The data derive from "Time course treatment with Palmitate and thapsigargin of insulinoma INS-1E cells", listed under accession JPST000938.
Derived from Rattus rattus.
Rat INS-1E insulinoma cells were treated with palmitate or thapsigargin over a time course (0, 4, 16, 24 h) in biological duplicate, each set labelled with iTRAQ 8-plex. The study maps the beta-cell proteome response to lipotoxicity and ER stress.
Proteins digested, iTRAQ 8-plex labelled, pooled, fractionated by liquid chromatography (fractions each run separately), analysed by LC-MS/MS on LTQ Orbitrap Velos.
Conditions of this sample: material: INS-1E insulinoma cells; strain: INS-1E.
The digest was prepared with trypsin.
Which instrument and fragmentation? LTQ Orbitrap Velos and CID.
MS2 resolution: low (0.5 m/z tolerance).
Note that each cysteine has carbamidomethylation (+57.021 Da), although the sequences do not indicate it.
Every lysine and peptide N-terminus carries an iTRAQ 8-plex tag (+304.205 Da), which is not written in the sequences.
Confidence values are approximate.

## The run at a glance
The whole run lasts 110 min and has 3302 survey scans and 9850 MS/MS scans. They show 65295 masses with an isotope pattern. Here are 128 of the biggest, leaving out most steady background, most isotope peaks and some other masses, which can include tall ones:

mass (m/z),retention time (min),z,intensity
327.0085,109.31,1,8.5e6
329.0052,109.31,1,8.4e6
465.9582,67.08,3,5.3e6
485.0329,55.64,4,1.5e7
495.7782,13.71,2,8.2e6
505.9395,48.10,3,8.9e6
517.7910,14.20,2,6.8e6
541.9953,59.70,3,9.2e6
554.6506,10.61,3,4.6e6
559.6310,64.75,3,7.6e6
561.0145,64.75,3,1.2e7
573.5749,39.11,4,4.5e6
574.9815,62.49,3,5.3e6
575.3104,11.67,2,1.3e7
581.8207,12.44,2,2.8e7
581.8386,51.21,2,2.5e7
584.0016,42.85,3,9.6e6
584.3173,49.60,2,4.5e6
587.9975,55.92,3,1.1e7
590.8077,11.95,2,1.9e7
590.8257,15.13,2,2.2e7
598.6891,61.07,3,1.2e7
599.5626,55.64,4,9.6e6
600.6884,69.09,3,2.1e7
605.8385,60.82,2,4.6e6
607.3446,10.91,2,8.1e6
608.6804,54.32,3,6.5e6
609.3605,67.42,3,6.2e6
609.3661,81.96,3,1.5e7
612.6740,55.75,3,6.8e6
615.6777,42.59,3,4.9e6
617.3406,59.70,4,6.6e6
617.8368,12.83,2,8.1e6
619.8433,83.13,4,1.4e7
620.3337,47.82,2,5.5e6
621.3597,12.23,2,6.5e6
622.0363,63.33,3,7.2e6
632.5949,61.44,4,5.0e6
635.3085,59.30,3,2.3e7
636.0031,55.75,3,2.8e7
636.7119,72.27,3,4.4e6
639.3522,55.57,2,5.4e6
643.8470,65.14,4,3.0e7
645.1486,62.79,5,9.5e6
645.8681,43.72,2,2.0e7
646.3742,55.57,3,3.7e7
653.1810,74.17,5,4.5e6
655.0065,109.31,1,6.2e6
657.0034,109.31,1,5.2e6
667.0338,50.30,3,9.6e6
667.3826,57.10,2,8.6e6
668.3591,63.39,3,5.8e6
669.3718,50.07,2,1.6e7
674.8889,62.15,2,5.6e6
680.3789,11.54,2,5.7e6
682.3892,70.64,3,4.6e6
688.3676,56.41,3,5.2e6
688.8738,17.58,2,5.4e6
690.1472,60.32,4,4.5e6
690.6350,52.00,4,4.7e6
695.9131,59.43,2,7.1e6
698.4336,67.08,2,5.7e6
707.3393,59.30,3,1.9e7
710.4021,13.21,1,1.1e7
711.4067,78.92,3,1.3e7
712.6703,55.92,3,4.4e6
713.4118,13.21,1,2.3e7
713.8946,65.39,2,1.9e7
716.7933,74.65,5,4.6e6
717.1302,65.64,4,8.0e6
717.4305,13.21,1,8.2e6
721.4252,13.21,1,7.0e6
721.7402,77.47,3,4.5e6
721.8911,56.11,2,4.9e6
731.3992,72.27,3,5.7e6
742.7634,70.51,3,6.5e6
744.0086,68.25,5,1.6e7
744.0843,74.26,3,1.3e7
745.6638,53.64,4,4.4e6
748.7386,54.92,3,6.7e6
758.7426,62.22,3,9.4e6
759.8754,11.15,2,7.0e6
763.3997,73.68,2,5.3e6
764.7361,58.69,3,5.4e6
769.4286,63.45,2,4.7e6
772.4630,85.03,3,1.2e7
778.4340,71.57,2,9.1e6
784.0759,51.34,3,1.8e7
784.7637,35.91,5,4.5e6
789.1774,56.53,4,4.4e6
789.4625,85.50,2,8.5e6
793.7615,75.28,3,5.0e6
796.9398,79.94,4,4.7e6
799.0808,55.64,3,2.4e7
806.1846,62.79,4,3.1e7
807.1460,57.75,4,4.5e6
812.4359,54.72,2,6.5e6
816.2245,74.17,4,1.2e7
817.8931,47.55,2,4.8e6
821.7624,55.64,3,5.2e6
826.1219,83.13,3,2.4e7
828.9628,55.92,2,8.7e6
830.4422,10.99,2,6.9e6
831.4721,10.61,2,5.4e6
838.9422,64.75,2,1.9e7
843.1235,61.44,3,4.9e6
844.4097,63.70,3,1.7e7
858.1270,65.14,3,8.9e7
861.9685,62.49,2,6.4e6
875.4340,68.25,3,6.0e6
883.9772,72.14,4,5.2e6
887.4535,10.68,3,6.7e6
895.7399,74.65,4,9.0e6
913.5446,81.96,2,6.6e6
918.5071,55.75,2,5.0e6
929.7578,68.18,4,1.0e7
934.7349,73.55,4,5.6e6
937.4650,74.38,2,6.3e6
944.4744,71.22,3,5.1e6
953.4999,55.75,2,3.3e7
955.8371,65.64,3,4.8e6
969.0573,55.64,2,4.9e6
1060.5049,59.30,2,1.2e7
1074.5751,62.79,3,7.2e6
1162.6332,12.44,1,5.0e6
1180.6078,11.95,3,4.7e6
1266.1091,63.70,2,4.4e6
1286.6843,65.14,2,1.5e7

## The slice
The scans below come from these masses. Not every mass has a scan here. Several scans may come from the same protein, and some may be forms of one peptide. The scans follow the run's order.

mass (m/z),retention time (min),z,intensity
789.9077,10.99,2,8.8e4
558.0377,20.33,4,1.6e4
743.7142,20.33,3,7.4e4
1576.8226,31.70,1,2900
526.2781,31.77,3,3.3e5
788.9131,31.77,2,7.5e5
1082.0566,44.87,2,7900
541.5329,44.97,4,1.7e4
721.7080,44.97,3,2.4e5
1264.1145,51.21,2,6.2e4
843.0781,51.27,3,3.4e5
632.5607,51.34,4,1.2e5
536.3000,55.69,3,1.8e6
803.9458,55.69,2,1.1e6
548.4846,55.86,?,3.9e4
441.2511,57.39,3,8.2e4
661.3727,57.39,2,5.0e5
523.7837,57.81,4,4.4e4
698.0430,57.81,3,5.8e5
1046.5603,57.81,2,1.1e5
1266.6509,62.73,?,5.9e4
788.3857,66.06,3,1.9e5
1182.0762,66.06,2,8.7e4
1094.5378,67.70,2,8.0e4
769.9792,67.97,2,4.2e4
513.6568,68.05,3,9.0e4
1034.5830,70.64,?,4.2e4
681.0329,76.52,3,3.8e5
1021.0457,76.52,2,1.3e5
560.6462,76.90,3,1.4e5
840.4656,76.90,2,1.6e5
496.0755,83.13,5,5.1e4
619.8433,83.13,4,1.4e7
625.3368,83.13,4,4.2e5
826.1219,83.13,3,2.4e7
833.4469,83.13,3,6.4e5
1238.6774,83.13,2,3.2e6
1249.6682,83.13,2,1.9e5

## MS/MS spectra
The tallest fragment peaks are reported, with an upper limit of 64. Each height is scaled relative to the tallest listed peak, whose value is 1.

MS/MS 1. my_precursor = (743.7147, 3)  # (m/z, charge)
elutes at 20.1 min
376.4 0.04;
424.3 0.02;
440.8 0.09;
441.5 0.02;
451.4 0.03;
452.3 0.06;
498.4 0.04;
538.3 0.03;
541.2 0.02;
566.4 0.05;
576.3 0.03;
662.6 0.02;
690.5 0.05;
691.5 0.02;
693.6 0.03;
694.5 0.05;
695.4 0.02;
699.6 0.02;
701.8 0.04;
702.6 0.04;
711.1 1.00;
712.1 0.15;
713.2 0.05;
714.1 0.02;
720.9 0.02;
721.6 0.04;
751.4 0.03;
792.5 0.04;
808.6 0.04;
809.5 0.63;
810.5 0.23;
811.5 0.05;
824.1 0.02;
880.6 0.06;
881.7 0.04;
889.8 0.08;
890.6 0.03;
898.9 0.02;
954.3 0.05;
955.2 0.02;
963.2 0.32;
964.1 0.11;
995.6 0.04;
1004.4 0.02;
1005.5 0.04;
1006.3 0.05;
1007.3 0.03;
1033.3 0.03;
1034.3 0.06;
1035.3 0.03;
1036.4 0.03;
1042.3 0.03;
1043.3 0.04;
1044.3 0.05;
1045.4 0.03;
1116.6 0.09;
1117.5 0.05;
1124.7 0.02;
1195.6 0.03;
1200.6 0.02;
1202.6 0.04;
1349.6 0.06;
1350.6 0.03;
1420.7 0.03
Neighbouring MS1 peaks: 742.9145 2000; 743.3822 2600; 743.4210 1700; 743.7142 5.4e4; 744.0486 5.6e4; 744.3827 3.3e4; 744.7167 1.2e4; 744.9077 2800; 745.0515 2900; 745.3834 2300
Peaks accounted for:
y1 451.4
y5++ 440.8
y6 995.6
y7 1124.7
y8 1195.6
y9++ 662.6
y10 1420.7
y10++ 711.1
b1 452.3
b2 566.4
b4 809.5
b9 1349.6
a1 424.3
b4 isotope 810.5
b9 isotope 1350.6
Suggested sequence: FNQDPQAEDEGRSK (99%)
Source protein: Arginyl-tRNA--protein transferase 1 (Ate1, A0A0G2JX45, Rattus norvegicus)

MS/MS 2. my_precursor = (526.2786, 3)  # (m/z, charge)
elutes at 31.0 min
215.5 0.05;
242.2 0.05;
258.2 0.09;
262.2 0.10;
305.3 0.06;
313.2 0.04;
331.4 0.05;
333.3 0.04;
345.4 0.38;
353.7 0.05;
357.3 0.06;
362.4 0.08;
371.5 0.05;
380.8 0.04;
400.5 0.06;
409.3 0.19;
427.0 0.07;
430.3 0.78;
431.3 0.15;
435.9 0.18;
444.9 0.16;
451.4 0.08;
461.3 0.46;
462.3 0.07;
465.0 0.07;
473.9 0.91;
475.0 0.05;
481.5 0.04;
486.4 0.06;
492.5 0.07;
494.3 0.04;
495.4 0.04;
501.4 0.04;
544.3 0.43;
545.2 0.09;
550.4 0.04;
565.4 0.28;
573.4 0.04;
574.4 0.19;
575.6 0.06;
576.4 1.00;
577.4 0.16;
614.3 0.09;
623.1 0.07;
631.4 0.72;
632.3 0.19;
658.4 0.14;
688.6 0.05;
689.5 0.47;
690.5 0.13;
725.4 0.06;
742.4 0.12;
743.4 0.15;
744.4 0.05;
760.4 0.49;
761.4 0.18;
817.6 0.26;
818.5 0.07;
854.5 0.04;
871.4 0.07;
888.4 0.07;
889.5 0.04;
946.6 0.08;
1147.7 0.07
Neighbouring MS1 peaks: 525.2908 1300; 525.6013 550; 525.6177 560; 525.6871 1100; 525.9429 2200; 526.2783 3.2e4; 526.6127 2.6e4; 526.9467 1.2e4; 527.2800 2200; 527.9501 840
Peaks accounted for:
y2 262.2
y3 333.3
y4 430.3
y5 544.3
y6 631.4
y7 760.4
y7++ 380.8
y8 888.4
y8++ 444.9
y9++ 501.4
b1 362.4
b2 461.3
b3 576.4
b4 689.5
b4++ 345.4
b5 817.6
b5++ 409.3
b6 946.6
b6++ 473.9
b8 1147.7
b8++ 574.4
b9++ 623.1
b10++ 658.4
y7-H2O 742.4
y7-NH3 743.4
y8-NH3 871.4
y8-H2O++ 435.9
b8-H2O++ 565.4
y4 isotope 431.3
b2 isotope 462.3
y5 isotope 545.2
b3 isotope 577.4
y6 isotope 632.3
b4 isotope 690.5
y7-NH3 isotope 744.4
y7 isotope 761.4
b5 isotope 818.5
y8 isotope 889.5
Suggested sequence: GVDLQESNPASR (99%)
Source protein: small monomeric GTPase (Rab5c, F7ERX6, Rattus norvegicus)

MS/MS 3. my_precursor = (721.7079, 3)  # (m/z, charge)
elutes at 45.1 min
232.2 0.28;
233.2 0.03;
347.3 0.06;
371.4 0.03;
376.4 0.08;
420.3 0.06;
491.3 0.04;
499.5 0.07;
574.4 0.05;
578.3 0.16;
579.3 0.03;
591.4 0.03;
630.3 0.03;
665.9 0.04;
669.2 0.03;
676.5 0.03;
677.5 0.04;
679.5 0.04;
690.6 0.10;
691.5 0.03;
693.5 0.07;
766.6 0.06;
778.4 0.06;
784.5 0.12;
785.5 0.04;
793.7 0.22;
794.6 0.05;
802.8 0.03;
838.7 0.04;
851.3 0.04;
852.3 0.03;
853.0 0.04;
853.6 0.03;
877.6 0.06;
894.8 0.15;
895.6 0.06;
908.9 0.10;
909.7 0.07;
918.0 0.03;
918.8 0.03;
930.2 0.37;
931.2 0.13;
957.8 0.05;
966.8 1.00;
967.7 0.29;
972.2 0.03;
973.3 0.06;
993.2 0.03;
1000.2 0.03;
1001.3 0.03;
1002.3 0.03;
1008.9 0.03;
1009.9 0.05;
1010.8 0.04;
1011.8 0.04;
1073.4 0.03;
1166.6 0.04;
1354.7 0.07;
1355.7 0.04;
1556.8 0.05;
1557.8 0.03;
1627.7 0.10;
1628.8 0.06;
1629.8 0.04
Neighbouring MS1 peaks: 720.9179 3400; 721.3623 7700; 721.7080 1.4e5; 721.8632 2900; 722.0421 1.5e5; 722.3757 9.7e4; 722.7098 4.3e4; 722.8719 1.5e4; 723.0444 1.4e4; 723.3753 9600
Peaks accounted for:
y2 232.2
y3 347.3
y7 784.5
y9++ 499.5
y12++ 693.5
y14++ 793.7
y15++ 851.3
y16++ 894.8
b1 376.4
b3 578.3
b4 679.5
b5 778.4
b6 877.6
b8 1166.6
b10++ 690.6
b14++ 908.9
b15++ 966.8
y7-H2O 766.6
b3 isotope 579.3
y7 isotope 785.5
Suggested sequence: ASDTVVCEGRPQVLN(deam)GR (99%)
Source protein: Membrane-associated phosphatidylinositol transfer protein 1 (Pitpnm1, Q5U2N3, Rattus norvegicus)

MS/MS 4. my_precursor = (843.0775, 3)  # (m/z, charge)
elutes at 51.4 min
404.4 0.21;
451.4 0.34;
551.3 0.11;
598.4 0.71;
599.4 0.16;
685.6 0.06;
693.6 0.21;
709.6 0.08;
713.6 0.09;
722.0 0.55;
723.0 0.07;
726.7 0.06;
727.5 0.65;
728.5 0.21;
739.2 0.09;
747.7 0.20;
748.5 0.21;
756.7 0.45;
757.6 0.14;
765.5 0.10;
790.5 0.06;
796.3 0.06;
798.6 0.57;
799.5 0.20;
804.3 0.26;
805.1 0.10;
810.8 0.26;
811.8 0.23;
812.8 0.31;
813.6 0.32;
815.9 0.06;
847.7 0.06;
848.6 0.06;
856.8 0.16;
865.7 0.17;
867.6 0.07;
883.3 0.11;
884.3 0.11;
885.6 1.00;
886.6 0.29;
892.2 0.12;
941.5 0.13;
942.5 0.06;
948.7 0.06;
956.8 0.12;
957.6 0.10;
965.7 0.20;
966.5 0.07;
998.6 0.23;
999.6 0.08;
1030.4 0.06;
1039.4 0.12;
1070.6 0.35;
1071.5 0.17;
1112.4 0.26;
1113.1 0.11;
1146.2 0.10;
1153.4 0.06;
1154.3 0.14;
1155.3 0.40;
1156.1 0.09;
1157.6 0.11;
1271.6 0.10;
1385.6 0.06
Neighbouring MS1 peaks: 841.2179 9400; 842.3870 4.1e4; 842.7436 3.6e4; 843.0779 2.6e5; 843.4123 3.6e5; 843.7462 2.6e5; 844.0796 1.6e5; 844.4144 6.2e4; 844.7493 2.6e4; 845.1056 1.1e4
Peaks accounted for:
y1 451.4
y2 598.4
y3 727.5
y4 798.6
y5 885.6
y6 998.6
b1 404.4
b2 551.3
b5 941.5
b6 1070.6
b7 1157.6
b8 1271.6
b9 1385.6
b9++ 693.6
b10++ 722.0
b11++ 765.5
b13++ 865.7
b15++ 965.7
b16++ 1039.4
y3-H2O 709.6
y5-H2O 867.6
b11-H2O++ 756.7
b12-H2O++ 812.8
b14-H2O++ 892.2
y2 isotope 599.4
y3 isotope 728.5
y4 isotope 799.5
y5 isotope 886.6
b5 isotope 942.5
y6 isotope 999.6
b6 isotope 1071.5
Suggested sequence: VM(ox)NM(ox)EESNNGSLSAEFK (99%)
Source protein: Signal transducer and activator of transcription 3 (Stat3, P52631, Rattus norvegicus)

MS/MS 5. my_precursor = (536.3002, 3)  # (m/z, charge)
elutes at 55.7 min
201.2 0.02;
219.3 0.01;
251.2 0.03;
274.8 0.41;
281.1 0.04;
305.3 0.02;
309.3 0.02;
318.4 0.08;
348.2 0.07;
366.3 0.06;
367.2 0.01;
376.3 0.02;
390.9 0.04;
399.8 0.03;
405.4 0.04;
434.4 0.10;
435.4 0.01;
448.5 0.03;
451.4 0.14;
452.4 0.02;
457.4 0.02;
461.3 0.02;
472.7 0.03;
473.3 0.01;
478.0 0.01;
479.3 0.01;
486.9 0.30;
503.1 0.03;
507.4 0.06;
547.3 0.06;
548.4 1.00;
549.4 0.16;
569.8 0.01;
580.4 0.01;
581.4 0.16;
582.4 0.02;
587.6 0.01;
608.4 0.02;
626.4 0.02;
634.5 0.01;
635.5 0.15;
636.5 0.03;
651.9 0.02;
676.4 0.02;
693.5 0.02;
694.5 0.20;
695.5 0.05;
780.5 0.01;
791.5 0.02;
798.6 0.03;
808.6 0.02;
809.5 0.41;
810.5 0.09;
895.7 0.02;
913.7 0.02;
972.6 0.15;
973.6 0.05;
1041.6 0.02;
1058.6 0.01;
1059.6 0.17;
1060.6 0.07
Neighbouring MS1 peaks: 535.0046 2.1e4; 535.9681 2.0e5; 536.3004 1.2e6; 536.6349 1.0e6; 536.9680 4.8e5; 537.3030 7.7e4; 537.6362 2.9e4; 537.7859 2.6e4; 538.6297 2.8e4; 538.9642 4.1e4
Peaks accounted for:
y1 451.4
y2 548.4
y2++ 274.8
y3 635.5
y3++ 318.4
y4 798.6
y4++ 399.8
b1 434.4
b2 581.4
b3 694.5
b4 809.5
b4++ 405.4
b5 972.6
b5++ 486.9
b6 1059.6
y4-H2O++ 390.9
y5-H2O++ 448.5
b6-H2O 1041.6
b1 isotope 435.4
y1 isotope 452.4
y2 isotope 549.4
b2 isotope 582.4
y3 isotope 636.5
b3 isotope 695.5
b4 isotope 810.5
b5 isotope 973.6
b6 isotope 1060.6
Suggested sequence: EFIDYSPK (99%)
Source protein: NADH dehydrogenase [ubiquinone] 1 beta subcomplex subunit 5, mitochondrial (Ndufb5, D4A565, Rattus norvegicus)

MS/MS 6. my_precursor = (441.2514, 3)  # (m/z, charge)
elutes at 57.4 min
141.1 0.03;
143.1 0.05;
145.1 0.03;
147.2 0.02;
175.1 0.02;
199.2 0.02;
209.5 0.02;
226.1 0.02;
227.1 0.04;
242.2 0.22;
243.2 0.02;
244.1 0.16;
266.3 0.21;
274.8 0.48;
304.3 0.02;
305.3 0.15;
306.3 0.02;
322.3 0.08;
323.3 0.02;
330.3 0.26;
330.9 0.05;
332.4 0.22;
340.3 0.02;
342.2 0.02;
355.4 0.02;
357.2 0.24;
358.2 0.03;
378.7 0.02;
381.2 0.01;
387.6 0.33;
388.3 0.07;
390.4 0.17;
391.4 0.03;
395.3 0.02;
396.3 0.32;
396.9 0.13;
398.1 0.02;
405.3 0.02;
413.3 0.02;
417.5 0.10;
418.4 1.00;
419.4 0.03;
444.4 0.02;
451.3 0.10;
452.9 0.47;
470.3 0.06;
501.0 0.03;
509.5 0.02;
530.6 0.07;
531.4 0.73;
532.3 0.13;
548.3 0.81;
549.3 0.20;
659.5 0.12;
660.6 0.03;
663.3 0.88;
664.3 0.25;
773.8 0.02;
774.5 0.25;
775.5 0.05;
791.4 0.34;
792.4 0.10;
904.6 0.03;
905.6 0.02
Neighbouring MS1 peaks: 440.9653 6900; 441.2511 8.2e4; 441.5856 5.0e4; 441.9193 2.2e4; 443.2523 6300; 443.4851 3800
Peaks accounted for:
y2 322.3
y3 451.3
y3++ 226.1
y4 548.3
y4++ 274.8
y5 663.3
y5++ 332.4
y6 791.4
y6++ 396.3
y7 904.6
y7++ 452.9
b1 418.4
b2 531.4
b3 659.5
b3++ 330.3
b4 774.5
b4++ 387.6
b6++ 501.0
y2-NH3 305.3
a1 390.4
b1 isotope 419.4
b2 isotope 532.3
y4 isotope 549.3
b3 isotope 660.6
y5 isotope 664.3
b4 isotope 775.5
y6 isotope 792.4
y7 isotope 905.6
Suggested sequence: IIQDPEFR (99%)
Source protein: Glycogen debranching enzyme (Agl, A6HVA9, Rattus norvegicus)

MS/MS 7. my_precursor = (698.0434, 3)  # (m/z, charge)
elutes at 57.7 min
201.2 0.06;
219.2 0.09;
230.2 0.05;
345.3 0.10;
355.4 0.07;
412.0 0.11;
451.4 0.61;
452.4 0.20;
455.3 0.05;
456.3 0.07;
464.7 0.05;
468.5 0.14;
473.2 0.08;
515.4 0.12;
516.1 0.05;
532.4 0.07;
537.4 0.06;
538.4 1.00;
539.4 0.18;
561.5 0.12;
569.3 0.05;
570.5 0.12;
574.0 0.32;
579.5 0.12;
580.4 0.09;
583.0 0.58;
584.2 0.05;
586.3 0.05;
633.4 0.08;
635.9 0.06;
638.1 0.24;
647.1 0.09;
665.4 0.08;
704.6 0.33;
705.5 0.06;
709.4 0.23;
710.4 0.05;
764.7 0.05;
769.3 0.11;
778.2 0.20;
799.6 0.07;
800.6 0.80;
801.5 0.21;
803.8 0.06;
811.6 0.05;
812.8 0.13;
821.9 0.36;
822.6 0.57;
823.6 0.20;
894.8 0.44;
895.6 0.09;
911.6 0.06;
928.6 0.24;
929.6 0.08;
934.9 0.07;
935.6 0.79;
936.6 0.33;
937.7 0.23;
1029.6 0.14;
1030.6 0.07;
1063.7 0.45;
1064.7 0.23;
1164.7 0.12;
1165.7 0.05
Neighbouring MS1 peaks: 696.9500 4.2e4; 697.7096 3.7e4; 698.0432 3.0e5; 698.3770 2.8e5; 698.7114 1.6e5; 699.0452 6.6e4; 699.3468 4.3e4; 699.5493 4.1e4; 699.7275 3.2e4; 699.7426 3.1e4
Peaks accounted for:
y1 451.4
y2 538.4
y4 800.6
y5 928.6
y6 1029.6
y6++ 515.4
y7++ 579.5
y8++ 635.9
b3 709.4
b4 822.6
b4++ 412.0
b5 935.6
b5++ 468.5
b6 1063.7
b6++ 532.4
b7 1164.7
b7++ 583.0
b8++ 647.1
b9++ 704.6
b10++ 778.2
y5-NH3 911.6
y7-H2O++ 570.5
b7-H2O++ 574.0
b8-H2O++ 638.1
b10-H2O++ 769.3
y2 isotope 539.4
b3 isotope 710.4
y4 isotope 801.5
b4 isotope 823.6
y5 isotope 929.6
b5 isotope 936.6
y6 isotope 1030.6
b6 isotope 1064.7
b7 isotope 1165.7
Suggested sequence: M(ox)QELLQTQDFSK (99%)
Source protein: EH domain-containing protein 1 (Ehd1, Q641Z6, Rattus norvegicus)

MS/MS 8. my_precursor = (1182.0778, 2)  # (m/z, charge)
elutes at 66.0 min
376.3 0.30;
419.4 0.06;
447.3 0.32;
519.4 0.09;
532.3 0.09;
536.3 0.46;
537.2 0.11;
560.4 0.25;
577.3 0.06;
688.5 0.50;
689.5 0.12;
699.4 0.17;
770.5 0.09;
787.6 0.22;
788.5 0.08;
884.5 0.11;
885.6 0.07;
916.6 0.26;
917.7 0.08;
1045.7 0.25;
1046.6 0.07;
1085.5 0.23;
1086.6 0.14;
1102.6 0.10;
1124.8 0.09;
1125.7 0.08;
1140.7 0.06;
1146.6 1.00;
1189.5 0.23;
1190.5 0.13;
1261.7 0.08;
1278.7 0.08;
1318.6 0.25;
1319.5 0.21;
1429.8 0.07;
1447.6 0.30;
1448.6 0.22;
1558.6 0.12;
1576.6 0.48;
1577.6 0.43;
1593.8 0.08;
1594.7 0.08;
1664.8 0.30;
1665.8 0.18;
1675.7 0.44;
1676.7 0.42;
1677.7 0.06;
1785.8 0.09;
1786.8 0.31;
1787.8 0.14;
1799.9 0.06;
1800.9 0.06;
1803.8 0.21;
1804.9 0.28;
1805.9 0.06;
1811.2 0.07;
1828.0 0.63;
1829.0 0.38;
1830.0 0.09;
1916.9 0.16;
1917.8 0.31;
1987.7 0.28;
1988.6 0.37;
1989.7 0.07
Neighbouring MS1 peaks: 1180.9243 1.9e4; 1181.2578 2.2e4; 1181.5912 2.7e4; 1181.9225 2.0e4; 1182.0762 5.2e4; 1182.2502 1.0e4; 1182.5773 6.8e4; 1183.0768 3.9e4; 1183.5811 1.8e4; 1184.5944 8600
Peaks accounted for:
y4 536.3
y5 699.4
y7 884.5
y8 1102.6
y9 1189.5
y10 1318.6
y11 1447.6
y12 1576.6
y13 1675.7
y14 1803.8
y15 1916.9
b1 376.3
b2 447.3
b3 560.4
b4 688.5
b5 787.6
b6 916.6
b7 1045.7
b9 1261.7
b11 1593.8
b12 1664.8
b13 1828.0
y4-NH3 519.4
y8-NH3 1085.5
y11-H2O 1429.8
y12-H2O 1558.6
y14-H2O 1785.8
y14-NH3 1786.8
b5-NH3 770.5
a2 419.4
a3 532.3
a13 1799.9
y4 isotope 537.2
b4 isotope 689.5
b5 isotope 788.5
y7 isotope 885.6
b6 isotope 917.7
b7 isotope 1046.6
y8-NH3 isotope 1086.6
y9 isotope 1190.5
y10 isotope 1319.5
y11 isotope 1448.6
y12 isotope 1577.6
b11 isotope 1594.7
b12 isotope 1665.8
y13 isotope 1676.7
y14-NH3 isotope 1787.8
y14 isotope 1804.9
b13 isotope 1829.0
Suggested sequence: AALQVEEESW(diox)NAYPYTR (90%)
Source protein: Membrane-associated phosphatidylinositol transfer protein 1 (Pitpnm1, Q5U2N3, Rattus norvegicus)

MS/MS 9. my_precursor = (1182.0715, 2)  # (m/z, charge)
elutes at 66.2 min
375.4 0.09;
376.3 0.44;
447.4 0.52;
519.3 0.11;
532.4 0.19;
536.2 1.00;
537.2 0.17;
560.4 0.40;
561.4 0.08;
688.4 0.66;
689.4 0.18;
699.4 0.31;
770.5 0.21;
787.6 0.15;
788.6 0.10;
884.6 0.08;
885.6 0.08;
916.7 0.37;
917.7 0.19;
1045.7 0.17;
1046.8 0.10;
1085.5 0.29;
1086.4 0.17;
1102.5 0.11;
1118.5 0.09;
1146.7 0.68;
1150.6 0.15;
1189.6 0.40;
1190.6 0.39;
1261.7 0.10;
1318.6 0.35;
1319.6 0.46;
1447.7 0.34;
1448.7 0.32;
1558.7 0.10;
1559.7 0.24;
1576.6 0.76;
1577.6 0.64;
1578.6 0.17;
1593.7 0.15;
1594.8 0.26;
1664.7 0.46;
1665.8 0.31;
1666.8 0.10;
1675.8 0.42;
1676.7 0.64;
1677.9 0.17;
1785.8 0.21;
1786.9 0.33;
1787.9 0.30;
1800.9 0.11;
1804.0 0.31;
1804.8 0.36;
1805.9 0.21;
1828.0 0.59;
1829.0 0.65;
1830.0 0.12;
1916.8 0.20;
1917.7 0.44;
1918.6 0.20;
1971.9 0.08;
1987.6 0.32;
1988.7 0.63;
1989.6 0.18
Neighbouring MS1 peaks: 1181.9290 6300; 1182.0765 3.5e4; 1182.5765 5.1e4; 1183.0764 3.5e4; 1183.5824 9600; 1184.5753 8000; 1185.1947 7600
The same precursor as scan 8 and at about the same time. Recurring here: that scan's y8, y9, y10, y11, y12, y13, y14 and y15.
Peaks accounted for:
y4 536.2
y5 699.4
y7 884.6
y8 1102.5
y9 1189.6
y10 1318.6
y11 1447.7
y12 1576.6
y13 1675.8
y14 1804.0
y15 1916.8
b1 376.3
b2 447.4
b3 560.4
b4 688.4
b5 787.6
b6 916.7
b7 1045.7
b9 1261.7
b11 1593.7
b12 1664.7
b13 1828.0
y4-NH3 519.3
y8-NH3 1085.5
y12-H2O 1558.7
y12-NH3 1559.7
y14-H2O 1785.8
a3 532.4
y6 or b5-NH3 770.5
y4 isotope 537.2
b3 isotope 561.4
b4 isotope 689.4
b6 isotope 917.7
b7 isotope 1046.8
y8-NH3 isotope 1086.4
y11 isotope 1448.7
y12 isotope 1577.6
b12 isotope 1665.8
y14 isotope 1804.8
b13 isotope 1829.0
Suggested sequence: AALQVEEESW(diox)NAYPYTR (90%)
Source protein: Membrane-associated phosphatidylinositol transfer protein 1 (Pitpnm1, Q5U2N3, Rattus norvegicus)

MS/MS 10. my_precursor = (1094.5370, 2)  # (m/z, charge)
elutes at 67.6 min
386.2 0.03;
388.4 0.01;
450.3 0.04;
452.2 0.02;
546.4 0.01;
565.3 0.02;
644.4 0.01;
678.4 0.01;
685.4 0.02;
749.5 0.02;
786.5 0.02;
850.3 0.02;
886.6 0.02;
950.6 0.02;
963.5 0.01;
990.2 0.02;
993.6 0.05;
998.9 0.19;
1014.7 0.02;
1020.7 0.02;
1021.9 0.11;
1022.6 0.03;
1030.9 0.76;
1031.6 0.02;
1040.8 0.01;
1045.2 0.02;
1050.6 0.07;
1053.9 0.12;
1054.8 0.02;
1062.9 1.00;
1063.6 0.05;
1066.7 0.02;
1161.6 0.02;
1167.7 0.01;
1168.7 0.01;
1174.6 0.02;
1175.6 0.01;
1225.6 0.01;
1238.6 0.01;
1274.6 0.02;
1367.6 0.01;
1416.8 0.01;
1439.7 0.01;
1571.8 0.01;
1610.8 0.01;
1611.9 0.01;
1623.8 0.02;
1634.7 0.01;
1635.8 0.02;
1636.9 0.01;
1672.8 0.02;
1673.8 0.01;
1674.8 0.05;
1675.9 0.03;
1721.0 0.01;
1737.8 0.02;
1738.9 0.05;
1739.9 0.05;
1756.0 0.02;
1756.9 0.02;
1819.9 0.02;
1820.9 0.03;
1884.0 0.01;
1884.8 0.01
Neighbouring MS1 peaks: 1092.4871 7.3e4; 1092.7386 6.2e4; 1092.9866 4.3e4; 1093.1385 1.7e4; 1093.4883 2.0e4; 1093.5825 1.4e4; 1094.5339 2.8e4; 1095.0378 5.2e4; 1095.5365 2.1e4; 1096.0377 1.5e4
Peaks accounted for:
y3 450.3
b12 1738.9
b12 isotope 1739.9
Suggested sequence: M(diox)QQLEQMLTALDQM(ox)R (20%); else MQQLEQM(diox)LTALDQM(ox)R (15%); else something else (65%)
Localization is not certain.
Source protein: Signal transducer and activator of transcription 3 (Stat3, P52631, Rattus norvegicus), if the peptide is right

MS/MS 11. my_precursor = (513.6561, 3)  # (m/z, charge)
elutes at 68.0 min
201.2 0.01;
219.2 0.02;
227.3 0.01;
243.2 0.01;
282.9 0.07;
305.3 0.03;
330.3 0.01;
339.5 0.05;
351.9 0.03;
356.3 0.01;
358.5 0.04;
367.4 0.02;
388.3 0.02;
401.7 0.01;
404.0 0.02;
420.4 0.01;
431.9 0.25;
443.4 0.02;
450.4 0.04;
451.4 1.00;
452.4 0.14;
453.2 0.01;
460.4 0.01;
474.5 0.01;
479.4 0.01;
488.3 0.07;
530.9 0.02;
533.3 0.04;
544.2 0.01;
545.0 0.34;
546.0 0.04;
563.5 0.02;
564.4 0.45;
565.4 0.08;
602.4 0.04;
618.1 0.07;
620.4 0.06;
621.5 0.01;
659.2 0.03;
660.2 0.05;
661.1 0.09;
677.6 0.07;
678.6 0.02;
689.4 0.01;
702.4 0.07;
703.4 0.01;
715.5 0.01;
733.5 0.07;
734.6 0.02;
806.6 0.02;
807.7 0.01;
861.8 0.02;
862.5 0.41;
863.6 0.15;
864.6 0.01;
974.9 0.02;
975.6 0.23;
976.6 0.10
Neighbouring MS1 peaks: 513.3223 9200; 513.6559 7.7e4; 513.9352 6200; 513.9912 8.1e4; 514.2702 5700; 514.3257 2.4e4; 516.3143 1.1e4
Peaks accounted for:
y1 451.4
y2 564.4
y2++ 282.9
y3 677.6
y3++ 339.5
y4 806.6
y4++ 404.0
b2 533.3
b3 620.4
b4 733.5
b5 862.5
b5++ 431.9
b6 975.6
b6++ 488.3
b7++ 545.0
b3-H2O 602.4
b4-H2O++ 358.5
y1 isotope 452.4
y2 isotope 565.4
b3 isotope 621.5
y3 isotope 678.6
b4 isotope 734.6
y4 isotope 807.7
b5 isotope 863.6
b6 isotope 976.6
Suggested sequence: DLSLELIK (95%)
Source protein: AT-rich interactive domain-containing protein 4A (Arid4a, A0A0G2K094, Rattus norvegicus)

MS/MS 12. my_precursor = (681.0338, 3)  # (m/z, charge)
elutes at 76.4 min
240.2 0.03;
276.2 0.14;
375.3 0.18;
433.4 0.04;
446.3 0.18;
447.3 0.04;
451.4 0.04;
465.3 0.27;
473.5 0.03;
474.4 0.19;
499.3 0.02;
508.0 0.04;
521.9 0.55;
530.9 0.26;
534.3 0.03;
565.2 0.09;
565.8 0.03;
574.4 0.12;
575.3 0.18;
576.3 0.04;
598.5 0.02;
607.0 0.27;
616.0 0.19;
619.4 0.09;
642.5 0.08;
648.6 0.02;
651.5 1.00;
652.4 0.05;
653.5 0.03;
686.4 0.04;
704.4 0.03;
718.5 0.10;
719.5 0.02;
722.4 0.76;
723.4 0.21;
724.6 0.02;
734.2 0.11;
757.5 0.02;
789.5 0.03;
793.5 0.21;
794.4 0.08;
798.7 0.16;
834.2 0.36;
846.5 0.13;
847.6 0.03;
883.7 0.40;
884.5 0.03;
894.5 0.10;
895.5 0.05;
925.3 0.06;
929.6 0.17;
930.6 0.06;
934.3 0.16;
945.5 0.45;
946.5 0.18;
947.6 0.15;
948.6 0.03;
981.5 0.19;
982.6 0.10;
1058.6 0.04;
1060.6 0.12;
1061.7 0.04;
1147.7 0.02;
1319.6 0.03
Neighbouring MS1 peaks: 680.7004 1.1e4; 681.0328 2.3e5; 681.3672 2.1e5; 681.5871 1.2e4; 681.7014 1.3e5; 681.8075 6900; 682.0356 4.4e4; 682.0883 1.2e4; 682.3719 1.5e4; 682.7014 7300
Peaks accounted for:
y2 276.2
y3 375.3
y4 446.3
y5 575.3
y6 722.4
y7 793.5
y8 894.5
y9 981.5
y11++ 598.5
b1 433.4
b3 619.4
b4 718.5
b5 846.5
b6++ 474.4
b7 1060.6
b7++ 530.9
b8 1147.7
b8++ 574.4
b10 1319.6
b11++ 734.2
b12++ 798.7
b13++ 834.2
b14++ 883.7
b15++ 934.3
y6-H2O 704.4
b6-H2O 929.6
b9-H2O++ 616.0
b10-H2O++ 651.5
b12-H2O++ 789.5
y4 isotope 447.3
y5 isotope 576.3
b4 isotope 719.5
y6 isotope 723.4
y7 isotope 794.4
b5 isotope 847.6
y8 isotope 895.5
y9 isotope 982.6
b7 isotope 1061.7
Suggested sequence: QADVQTLSTAFEAVTR (99%)
Source protein: Membrane-associated phosphatidylinositol transfer protein 1 (Pitpnm1, Q5U2N3, Rattus norvegicus)

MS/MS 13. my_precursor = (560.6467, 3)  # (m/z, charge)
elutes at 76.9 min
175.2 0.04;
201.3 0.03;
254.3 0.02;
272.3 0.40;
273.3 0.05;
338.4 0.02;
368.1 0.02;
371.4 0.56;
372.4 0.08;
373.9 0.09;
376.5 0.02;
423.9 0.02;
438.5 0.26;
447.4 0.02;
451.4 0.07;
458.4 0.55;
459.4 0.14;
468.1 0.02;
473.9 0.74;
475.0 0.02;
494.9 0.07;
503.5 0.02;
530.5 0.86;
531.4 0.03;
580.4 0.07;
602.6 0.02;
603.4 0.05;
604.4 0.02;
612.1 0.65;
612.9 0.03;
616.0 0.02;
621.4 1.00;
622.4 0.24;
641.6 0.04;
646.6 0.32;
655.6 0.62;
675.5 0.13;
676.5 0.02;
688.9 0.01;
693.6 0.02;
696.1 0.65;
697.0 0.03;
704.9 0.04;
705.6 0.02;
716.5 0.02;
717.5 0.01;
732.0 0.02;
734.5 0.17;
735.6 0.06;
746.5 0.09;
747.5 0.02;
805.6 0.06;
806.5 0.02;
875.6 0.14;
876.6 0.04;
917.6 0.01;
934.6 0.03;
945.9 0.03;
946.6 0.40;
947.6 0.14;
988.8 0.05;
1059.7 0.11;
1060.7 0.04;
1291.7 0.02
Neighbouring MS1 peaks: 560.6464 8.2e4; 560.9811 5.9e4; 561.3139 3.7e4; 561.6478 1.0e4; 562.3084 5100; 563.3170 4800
Peaks accounted for:
y1 175.2
y2 272.3
y3 371.4
y4 458.4
y5 621.4
y6 734.5
y7 805.6
y8 934.6
b2 447.4
b4 675.5
b5 746.5
b5++ 373.9
b6 875.6
b6++ 438.5
b7 946.6
b7++ 473.9
b8 1059.7
b8++ 530.5
b9++ 612.1
b10++ 655.6
b11++ 704.9
b10-H2O++ 646.6
b11-H2O++ 696.1
y3 isotope 372.4
y4 isotope 459.4
y5 isotope 622.4
b4 isotope 676.5
y6 isotope 735.6
b5 isotope 747.5
y7 isotope 806.5
b6 isotope 876.6
b7 isotope 947.6
b8 isotope 1060.7
Suggested sequence: AADIAEALYSVPR (99%)
Source protein: EBF transcription factor 3 (Ebf3, A0ABK0LDH6, Rattus norvegicus)

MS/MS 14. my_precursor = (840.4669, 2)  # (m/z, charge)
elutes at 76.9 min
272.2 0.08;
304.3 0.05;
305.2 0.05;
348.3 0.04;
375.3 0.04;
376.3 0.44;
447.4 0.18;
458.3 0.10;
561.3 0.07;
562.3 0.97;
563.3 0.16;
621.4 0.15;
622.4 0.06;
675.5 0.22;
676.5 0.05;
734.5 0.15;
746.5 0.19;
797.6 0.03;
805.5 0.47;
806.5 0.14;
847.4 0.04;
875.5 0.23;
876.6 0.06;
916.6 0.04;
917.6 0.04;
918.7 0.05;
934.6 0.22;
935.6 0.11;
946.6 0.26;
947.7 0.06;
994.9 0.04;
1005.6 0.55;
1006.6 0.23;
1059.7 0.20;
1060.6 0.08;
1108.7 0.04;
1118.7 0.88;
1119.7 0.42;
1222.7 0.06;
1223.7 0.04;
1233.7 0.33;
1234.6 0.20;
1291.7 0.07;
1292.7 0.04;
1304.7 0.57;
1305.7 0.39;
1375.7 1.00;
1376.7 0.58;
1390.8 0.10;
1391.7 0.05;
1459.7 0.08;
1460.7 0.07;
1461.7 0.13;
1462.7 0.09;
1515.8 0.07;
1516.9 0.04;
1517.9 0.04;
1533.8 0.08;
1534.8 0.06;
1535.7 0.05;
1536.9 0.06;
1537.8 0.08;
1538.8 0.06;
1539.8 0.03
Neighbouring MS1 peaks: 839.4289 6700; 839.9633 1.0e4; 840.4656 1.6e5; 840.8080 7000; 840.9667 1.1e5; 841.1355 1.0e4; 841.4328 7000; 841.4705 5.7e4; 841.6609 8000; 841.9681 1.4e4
The same neutral mass as scan 13, at another charge and at about the same time. Recurring here: that scan's b7, b8, y2, y4, y5, y6, y7 and y8.
Peaks accounted for:
y2 272.2
y4 458.3
y5 621.4
y6 734.5
y7 805.5
y8 934.6
y9 1005.6
y10 1118.7
y11 1233.7
y12 1304.7
b1 376.3
b2 447.4
b3 562.3
b4 675.5
b5 746.5
b6 875.5
b7 946.6
b8 1059.7
b9 1222.7
y8-H2O 916.6
y8-NH3 917.6
b10-H2O 1291.7
b11-H2O 1390.8
a1 348.3
a7 918.7
b3 isotope 563.3
y5 isotope 622.4
b4 isotope 676.5
y7 isotope 806.5
b6 isotope 876.6
y8 isotope 935.6
b7 isotope 947.7
y9 isotope 1006.6
b8 isotope 1060.6
y10 isotope 1119.7
b9 isotope 1223.7
y11 isotope 1234.6
b10-H2O isotope 1292.7
y12 isotope 1305.7
b11-H2O isotope 1391.7
Suggested sequence: AADIAEALYSVPR (99%)
Source protein: EBF transcription factor 3 (Ebf3, A0ABK0LDH6, Rattus norvegicus)

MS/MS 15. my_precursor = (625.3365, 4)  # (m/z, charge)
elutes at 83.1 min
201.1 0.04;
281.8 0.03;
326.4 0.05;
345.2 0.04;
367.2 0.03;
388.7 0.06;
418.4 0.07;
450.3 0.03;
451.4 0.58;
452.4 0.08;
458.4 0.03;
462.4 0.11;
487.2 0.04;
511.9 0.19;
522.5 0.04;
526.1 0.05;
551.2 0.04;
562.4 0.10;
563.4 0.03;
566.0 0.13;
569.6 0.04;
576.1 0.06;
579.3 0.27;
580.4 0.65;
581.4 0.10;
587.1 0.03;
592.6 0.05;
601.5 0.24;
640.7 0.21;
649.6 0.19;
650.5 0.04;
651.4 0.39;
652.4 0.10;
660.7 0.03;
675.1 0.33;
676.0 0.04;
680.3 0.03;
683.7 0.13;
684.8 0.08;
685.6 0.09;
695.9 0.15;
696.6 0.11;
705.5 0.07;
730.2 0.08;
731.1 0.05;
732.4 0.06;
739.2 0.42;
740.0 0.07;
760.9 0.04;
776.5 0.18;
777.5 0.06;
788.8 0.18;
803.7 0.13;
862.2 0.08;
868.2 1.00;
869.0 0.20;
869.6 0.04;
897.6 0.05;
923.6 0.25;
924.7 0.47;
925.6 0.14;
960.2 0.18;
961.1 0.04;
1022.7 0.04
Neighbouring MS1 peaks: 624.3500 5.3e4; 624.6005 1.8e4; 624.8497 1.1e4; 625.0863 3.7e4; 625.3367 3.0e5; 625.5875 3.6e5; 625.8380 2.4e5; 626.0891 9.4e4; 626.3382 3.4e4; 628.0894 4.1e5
Peaks accounted for:
y1 451.4
y2 580.4
y3 651.4
y3++ 326.4
y5++ 458.4
y6++ 522.5
y7++ 566.0
y8++ 601.5
y9++ 675.1
y10++ 739.2
y11++ 788.8
y12++ 862.2
b1 418.4
b4 705.5
b5 776.5
b6 923.6
b6++ 462.4
b7 1022.7
b7++ 511.9
b9++ 649.6
b13++ 868.2
b14++ 924.7
b15++ 960.2
y2-H2O 562.4
y1 isotope 452.4
y2 isotope 581.4
y3 isotope 652.4
b5 isotope 777.5
Suggested sequence: ITGEAFVQFASQELAEK plus a sodium ion in place of a proton (+21.982 Da), site not determined (90%)
Source protein: Heterogeneous nuclear ribonucleoprotein F (Hnrnpf, Q794E4, Rattus norvegicus)

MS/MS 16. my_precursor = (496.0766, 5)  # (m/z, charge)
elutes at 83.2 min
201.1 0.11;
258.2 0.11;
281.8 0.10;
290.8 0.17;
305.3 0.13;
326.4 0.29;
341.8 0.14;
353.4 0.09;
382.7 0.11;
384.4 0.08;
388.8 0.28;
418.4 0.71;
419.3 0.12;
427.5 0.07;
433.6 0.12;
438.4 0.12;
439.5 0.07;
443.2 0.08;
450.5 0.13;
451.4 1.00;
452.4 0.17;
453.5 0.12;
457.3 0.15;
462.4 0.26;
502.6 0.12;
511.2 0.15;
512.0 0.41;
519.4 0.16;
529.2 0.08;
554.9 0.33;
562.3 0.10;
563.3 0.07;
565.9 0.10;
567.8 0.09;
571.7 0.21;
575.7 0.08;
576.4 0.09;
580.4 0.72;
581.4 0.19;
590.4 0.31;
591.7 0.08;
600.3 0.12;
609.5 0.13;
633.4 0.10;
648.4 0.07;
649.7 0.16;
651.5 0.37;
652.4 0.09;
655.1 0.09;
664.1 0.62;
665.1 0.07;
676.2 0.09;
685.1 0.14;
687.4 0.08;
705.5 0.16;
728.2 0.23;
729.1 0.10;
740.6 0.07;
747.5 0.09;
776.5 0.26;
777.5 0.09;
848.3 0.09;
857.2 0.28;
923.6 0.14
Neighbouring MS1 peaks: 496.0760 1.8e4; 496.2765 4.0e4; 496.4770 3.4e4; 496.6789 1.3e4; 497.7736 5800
Relative to scan 15, the neutral mass is about 21.97 Da lighter. Shared peaks include that scan's b4, b5, b6, b9++, y1, y2, y3 and y3++. Shifted by that mass, divided by the ion's charge: that scan's b13++ to 857.2, y7++ to 554.9, y8++ to 590.4, y9++ to 664.1, y10++ to 728.2.
Peaks accounted for:
y1 451.4
y2 580.4
y2++ 290.8
y3 651.5
y3++ 326.4
y7++ 554.9
y8++ 590.4
y9++ 664.1
y10++ 728.2
b1 418.4
b2 519.4
b3 576.4
b4 705.5
b5 776.5
b6 923.6
b8++ 575.7
b9++ 649.7
b10++ 685.1
b13++ 857.2
y3-H2O 633.4
y4-NH3 747.5
b4-H2O 687.4
b1 isotope 419.3
y1 isotope 452.4
y2 isotope 581.4
y3 isotope 652.4
Suggested sequence: ITGEAFVQFASQELAEK (99%)
Source protein: Heterogeneous nuclear ribonucleoprotein F (Hnrnpf, Q794E4, Rattus norvegicus)

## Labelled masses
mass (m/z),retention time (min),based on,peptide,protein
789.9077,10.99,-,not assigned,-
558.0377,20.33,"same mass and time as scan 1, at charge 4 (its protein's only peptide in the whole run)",FNQDPQAEDEGRSK,Ate1 (rests on one peptide)
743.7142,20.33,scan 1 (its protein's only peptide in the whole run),FNQDPQAEDEGRSK,Ate1 (rests on one peptide)
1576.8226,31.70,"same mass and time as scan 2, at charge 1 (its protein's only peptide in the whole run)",GVDLQESNPASR,Rab5c (rests on one peptide)
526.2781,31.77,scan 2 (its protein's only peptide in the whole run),GVDLQESNPASR,Rab5c (rests on one peptide)
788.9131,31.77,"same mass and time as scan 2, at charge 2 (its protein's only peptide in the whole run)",GVDLQESNPASR,Rab5c (rests on one peptide)
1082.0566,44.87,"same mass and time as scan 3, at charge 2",ASDTVVCEGRPQVLN(deam)GR,Pitpnm1
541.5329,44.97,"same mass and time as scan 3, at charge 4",ASDTVVCEGRPQVLN(deam)GR,Pitpnm1
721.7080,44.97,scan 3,ASDTVVCEGRPQVLN(deam)GR,Pitpnm1
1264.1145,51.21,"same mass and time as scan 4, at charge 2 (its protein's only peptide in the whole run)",VM(ox)NM(ox)EESNNGSLSAEFK,Stat3 (rests on one peptide)
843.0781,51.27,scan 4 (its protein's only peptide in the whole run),VM(ox)NM(ox)EESNNGSLSAEFK,Stat3 (rests on one peptide)
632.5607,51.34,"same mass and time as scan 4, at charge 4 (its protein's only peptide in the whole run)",VM(ox)NM(ox)EESNNGSLSAEFK,Stat3 (rests on one peptide)
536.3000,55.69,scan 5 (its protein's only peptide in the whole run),EFIDYSPK,Ndufb5 (rests on one peptide)
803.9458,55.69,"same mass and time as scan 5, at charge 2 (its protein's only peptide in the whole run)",EFIDYSPK,Ndufb5 (rests on one peptide)
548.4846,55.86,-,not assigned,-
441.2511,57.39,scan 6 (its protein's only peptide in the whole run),IIQDPEFR,Agl (rests on one peptide)
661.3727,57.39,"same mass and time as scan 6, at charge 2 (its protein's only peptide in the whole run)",IIQDPEFR,Agl (rests on one peptide)
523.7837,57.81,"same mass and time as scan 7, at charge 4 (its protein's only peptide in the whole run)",M(ox)QELLQTQDFSK,Ehd1 (rests on one peptide)
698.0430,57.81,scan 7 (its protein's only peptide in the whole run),M(ox)QELLQTQDFSK,Ehd1 (rests on one peptide)
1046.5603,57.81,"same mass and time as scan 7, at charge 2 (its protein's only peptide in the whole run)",M(ox)QELLQTQDFSK,Ehd1 (rests on one peptide)
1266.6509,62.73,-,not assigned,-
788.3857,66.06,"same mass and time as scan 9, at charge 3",AALQVEEESW(diox)NAYPYTR,Pitpnm1
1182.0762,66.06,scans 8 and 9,AALQVEEESW(diox)NAYPYTR,Pitpnm1
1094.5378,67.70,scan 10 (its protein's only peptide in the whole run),M(diox)QQLEQMLTALDQM(ox)R (only a guess),"Stat3, if the peptide is right (rests on one peptide)"
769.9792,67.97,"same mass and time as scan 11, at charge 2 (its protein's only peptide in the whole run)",DLSLELIK,Arid4a (rests on one peptide)
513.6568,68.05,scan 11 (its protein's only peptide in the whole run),DLSLELIK,Arid4a (rests on one peptide)
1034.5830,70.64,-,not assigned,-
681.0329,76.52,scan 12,QADVQTLSTAFEAVTR,Pitpnm1
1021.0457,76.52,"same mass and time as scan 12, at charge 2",QADVQTLSTAFEAVTR,Pitpnm1
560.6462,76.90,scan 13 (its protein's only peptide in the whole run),AADIAEALYSVPR,Ebf3 (rests on one peptide)
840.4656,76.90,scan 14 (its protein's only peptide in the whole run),AADIAEALYSVPR,Ebf3 (rests on one peptide)
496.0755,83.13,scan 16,ITGEAFVQFASQELAEK,Hnrnpf
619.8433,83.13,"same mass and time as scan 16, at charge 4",ITGEAFVQFASQELAEK,Hnrnpf
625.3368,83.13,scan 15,ITGEAFVQFASQELAEK with a sodium ion in place of a proton (+21.982 Da); the site is not settled,Hnrnpf
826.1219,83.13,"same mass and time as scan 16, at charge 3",ITGEAFVQFASQELAEK,Hnrnpf
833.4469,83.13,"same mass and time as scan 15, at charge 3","ITGEAFVQFASQELAEK, carrying a sodium ion in place of a proton (+21.982 Da) at an undetermined site",Hnrnpf
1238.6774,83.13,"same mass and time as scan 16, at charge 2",ITGEAFVQFASQELAEK,Hnrnpf
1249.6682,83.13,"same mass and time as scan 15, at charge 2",ITGEAFVQFASQELAEK with a sodium ion in place of a proton (+21.982 Da) (unlocalised),Hnrnpf

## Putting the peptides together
- Scans 3, 8, 9 and 12: 3 peptides of Membrane-associated phosphatidylinositol transfer protein 1 (Pitpnm1, Q5U2N3, Rattus norvegicus). These scans cover residues 80-96, 450-465 and 920-936 of its 1242 residues.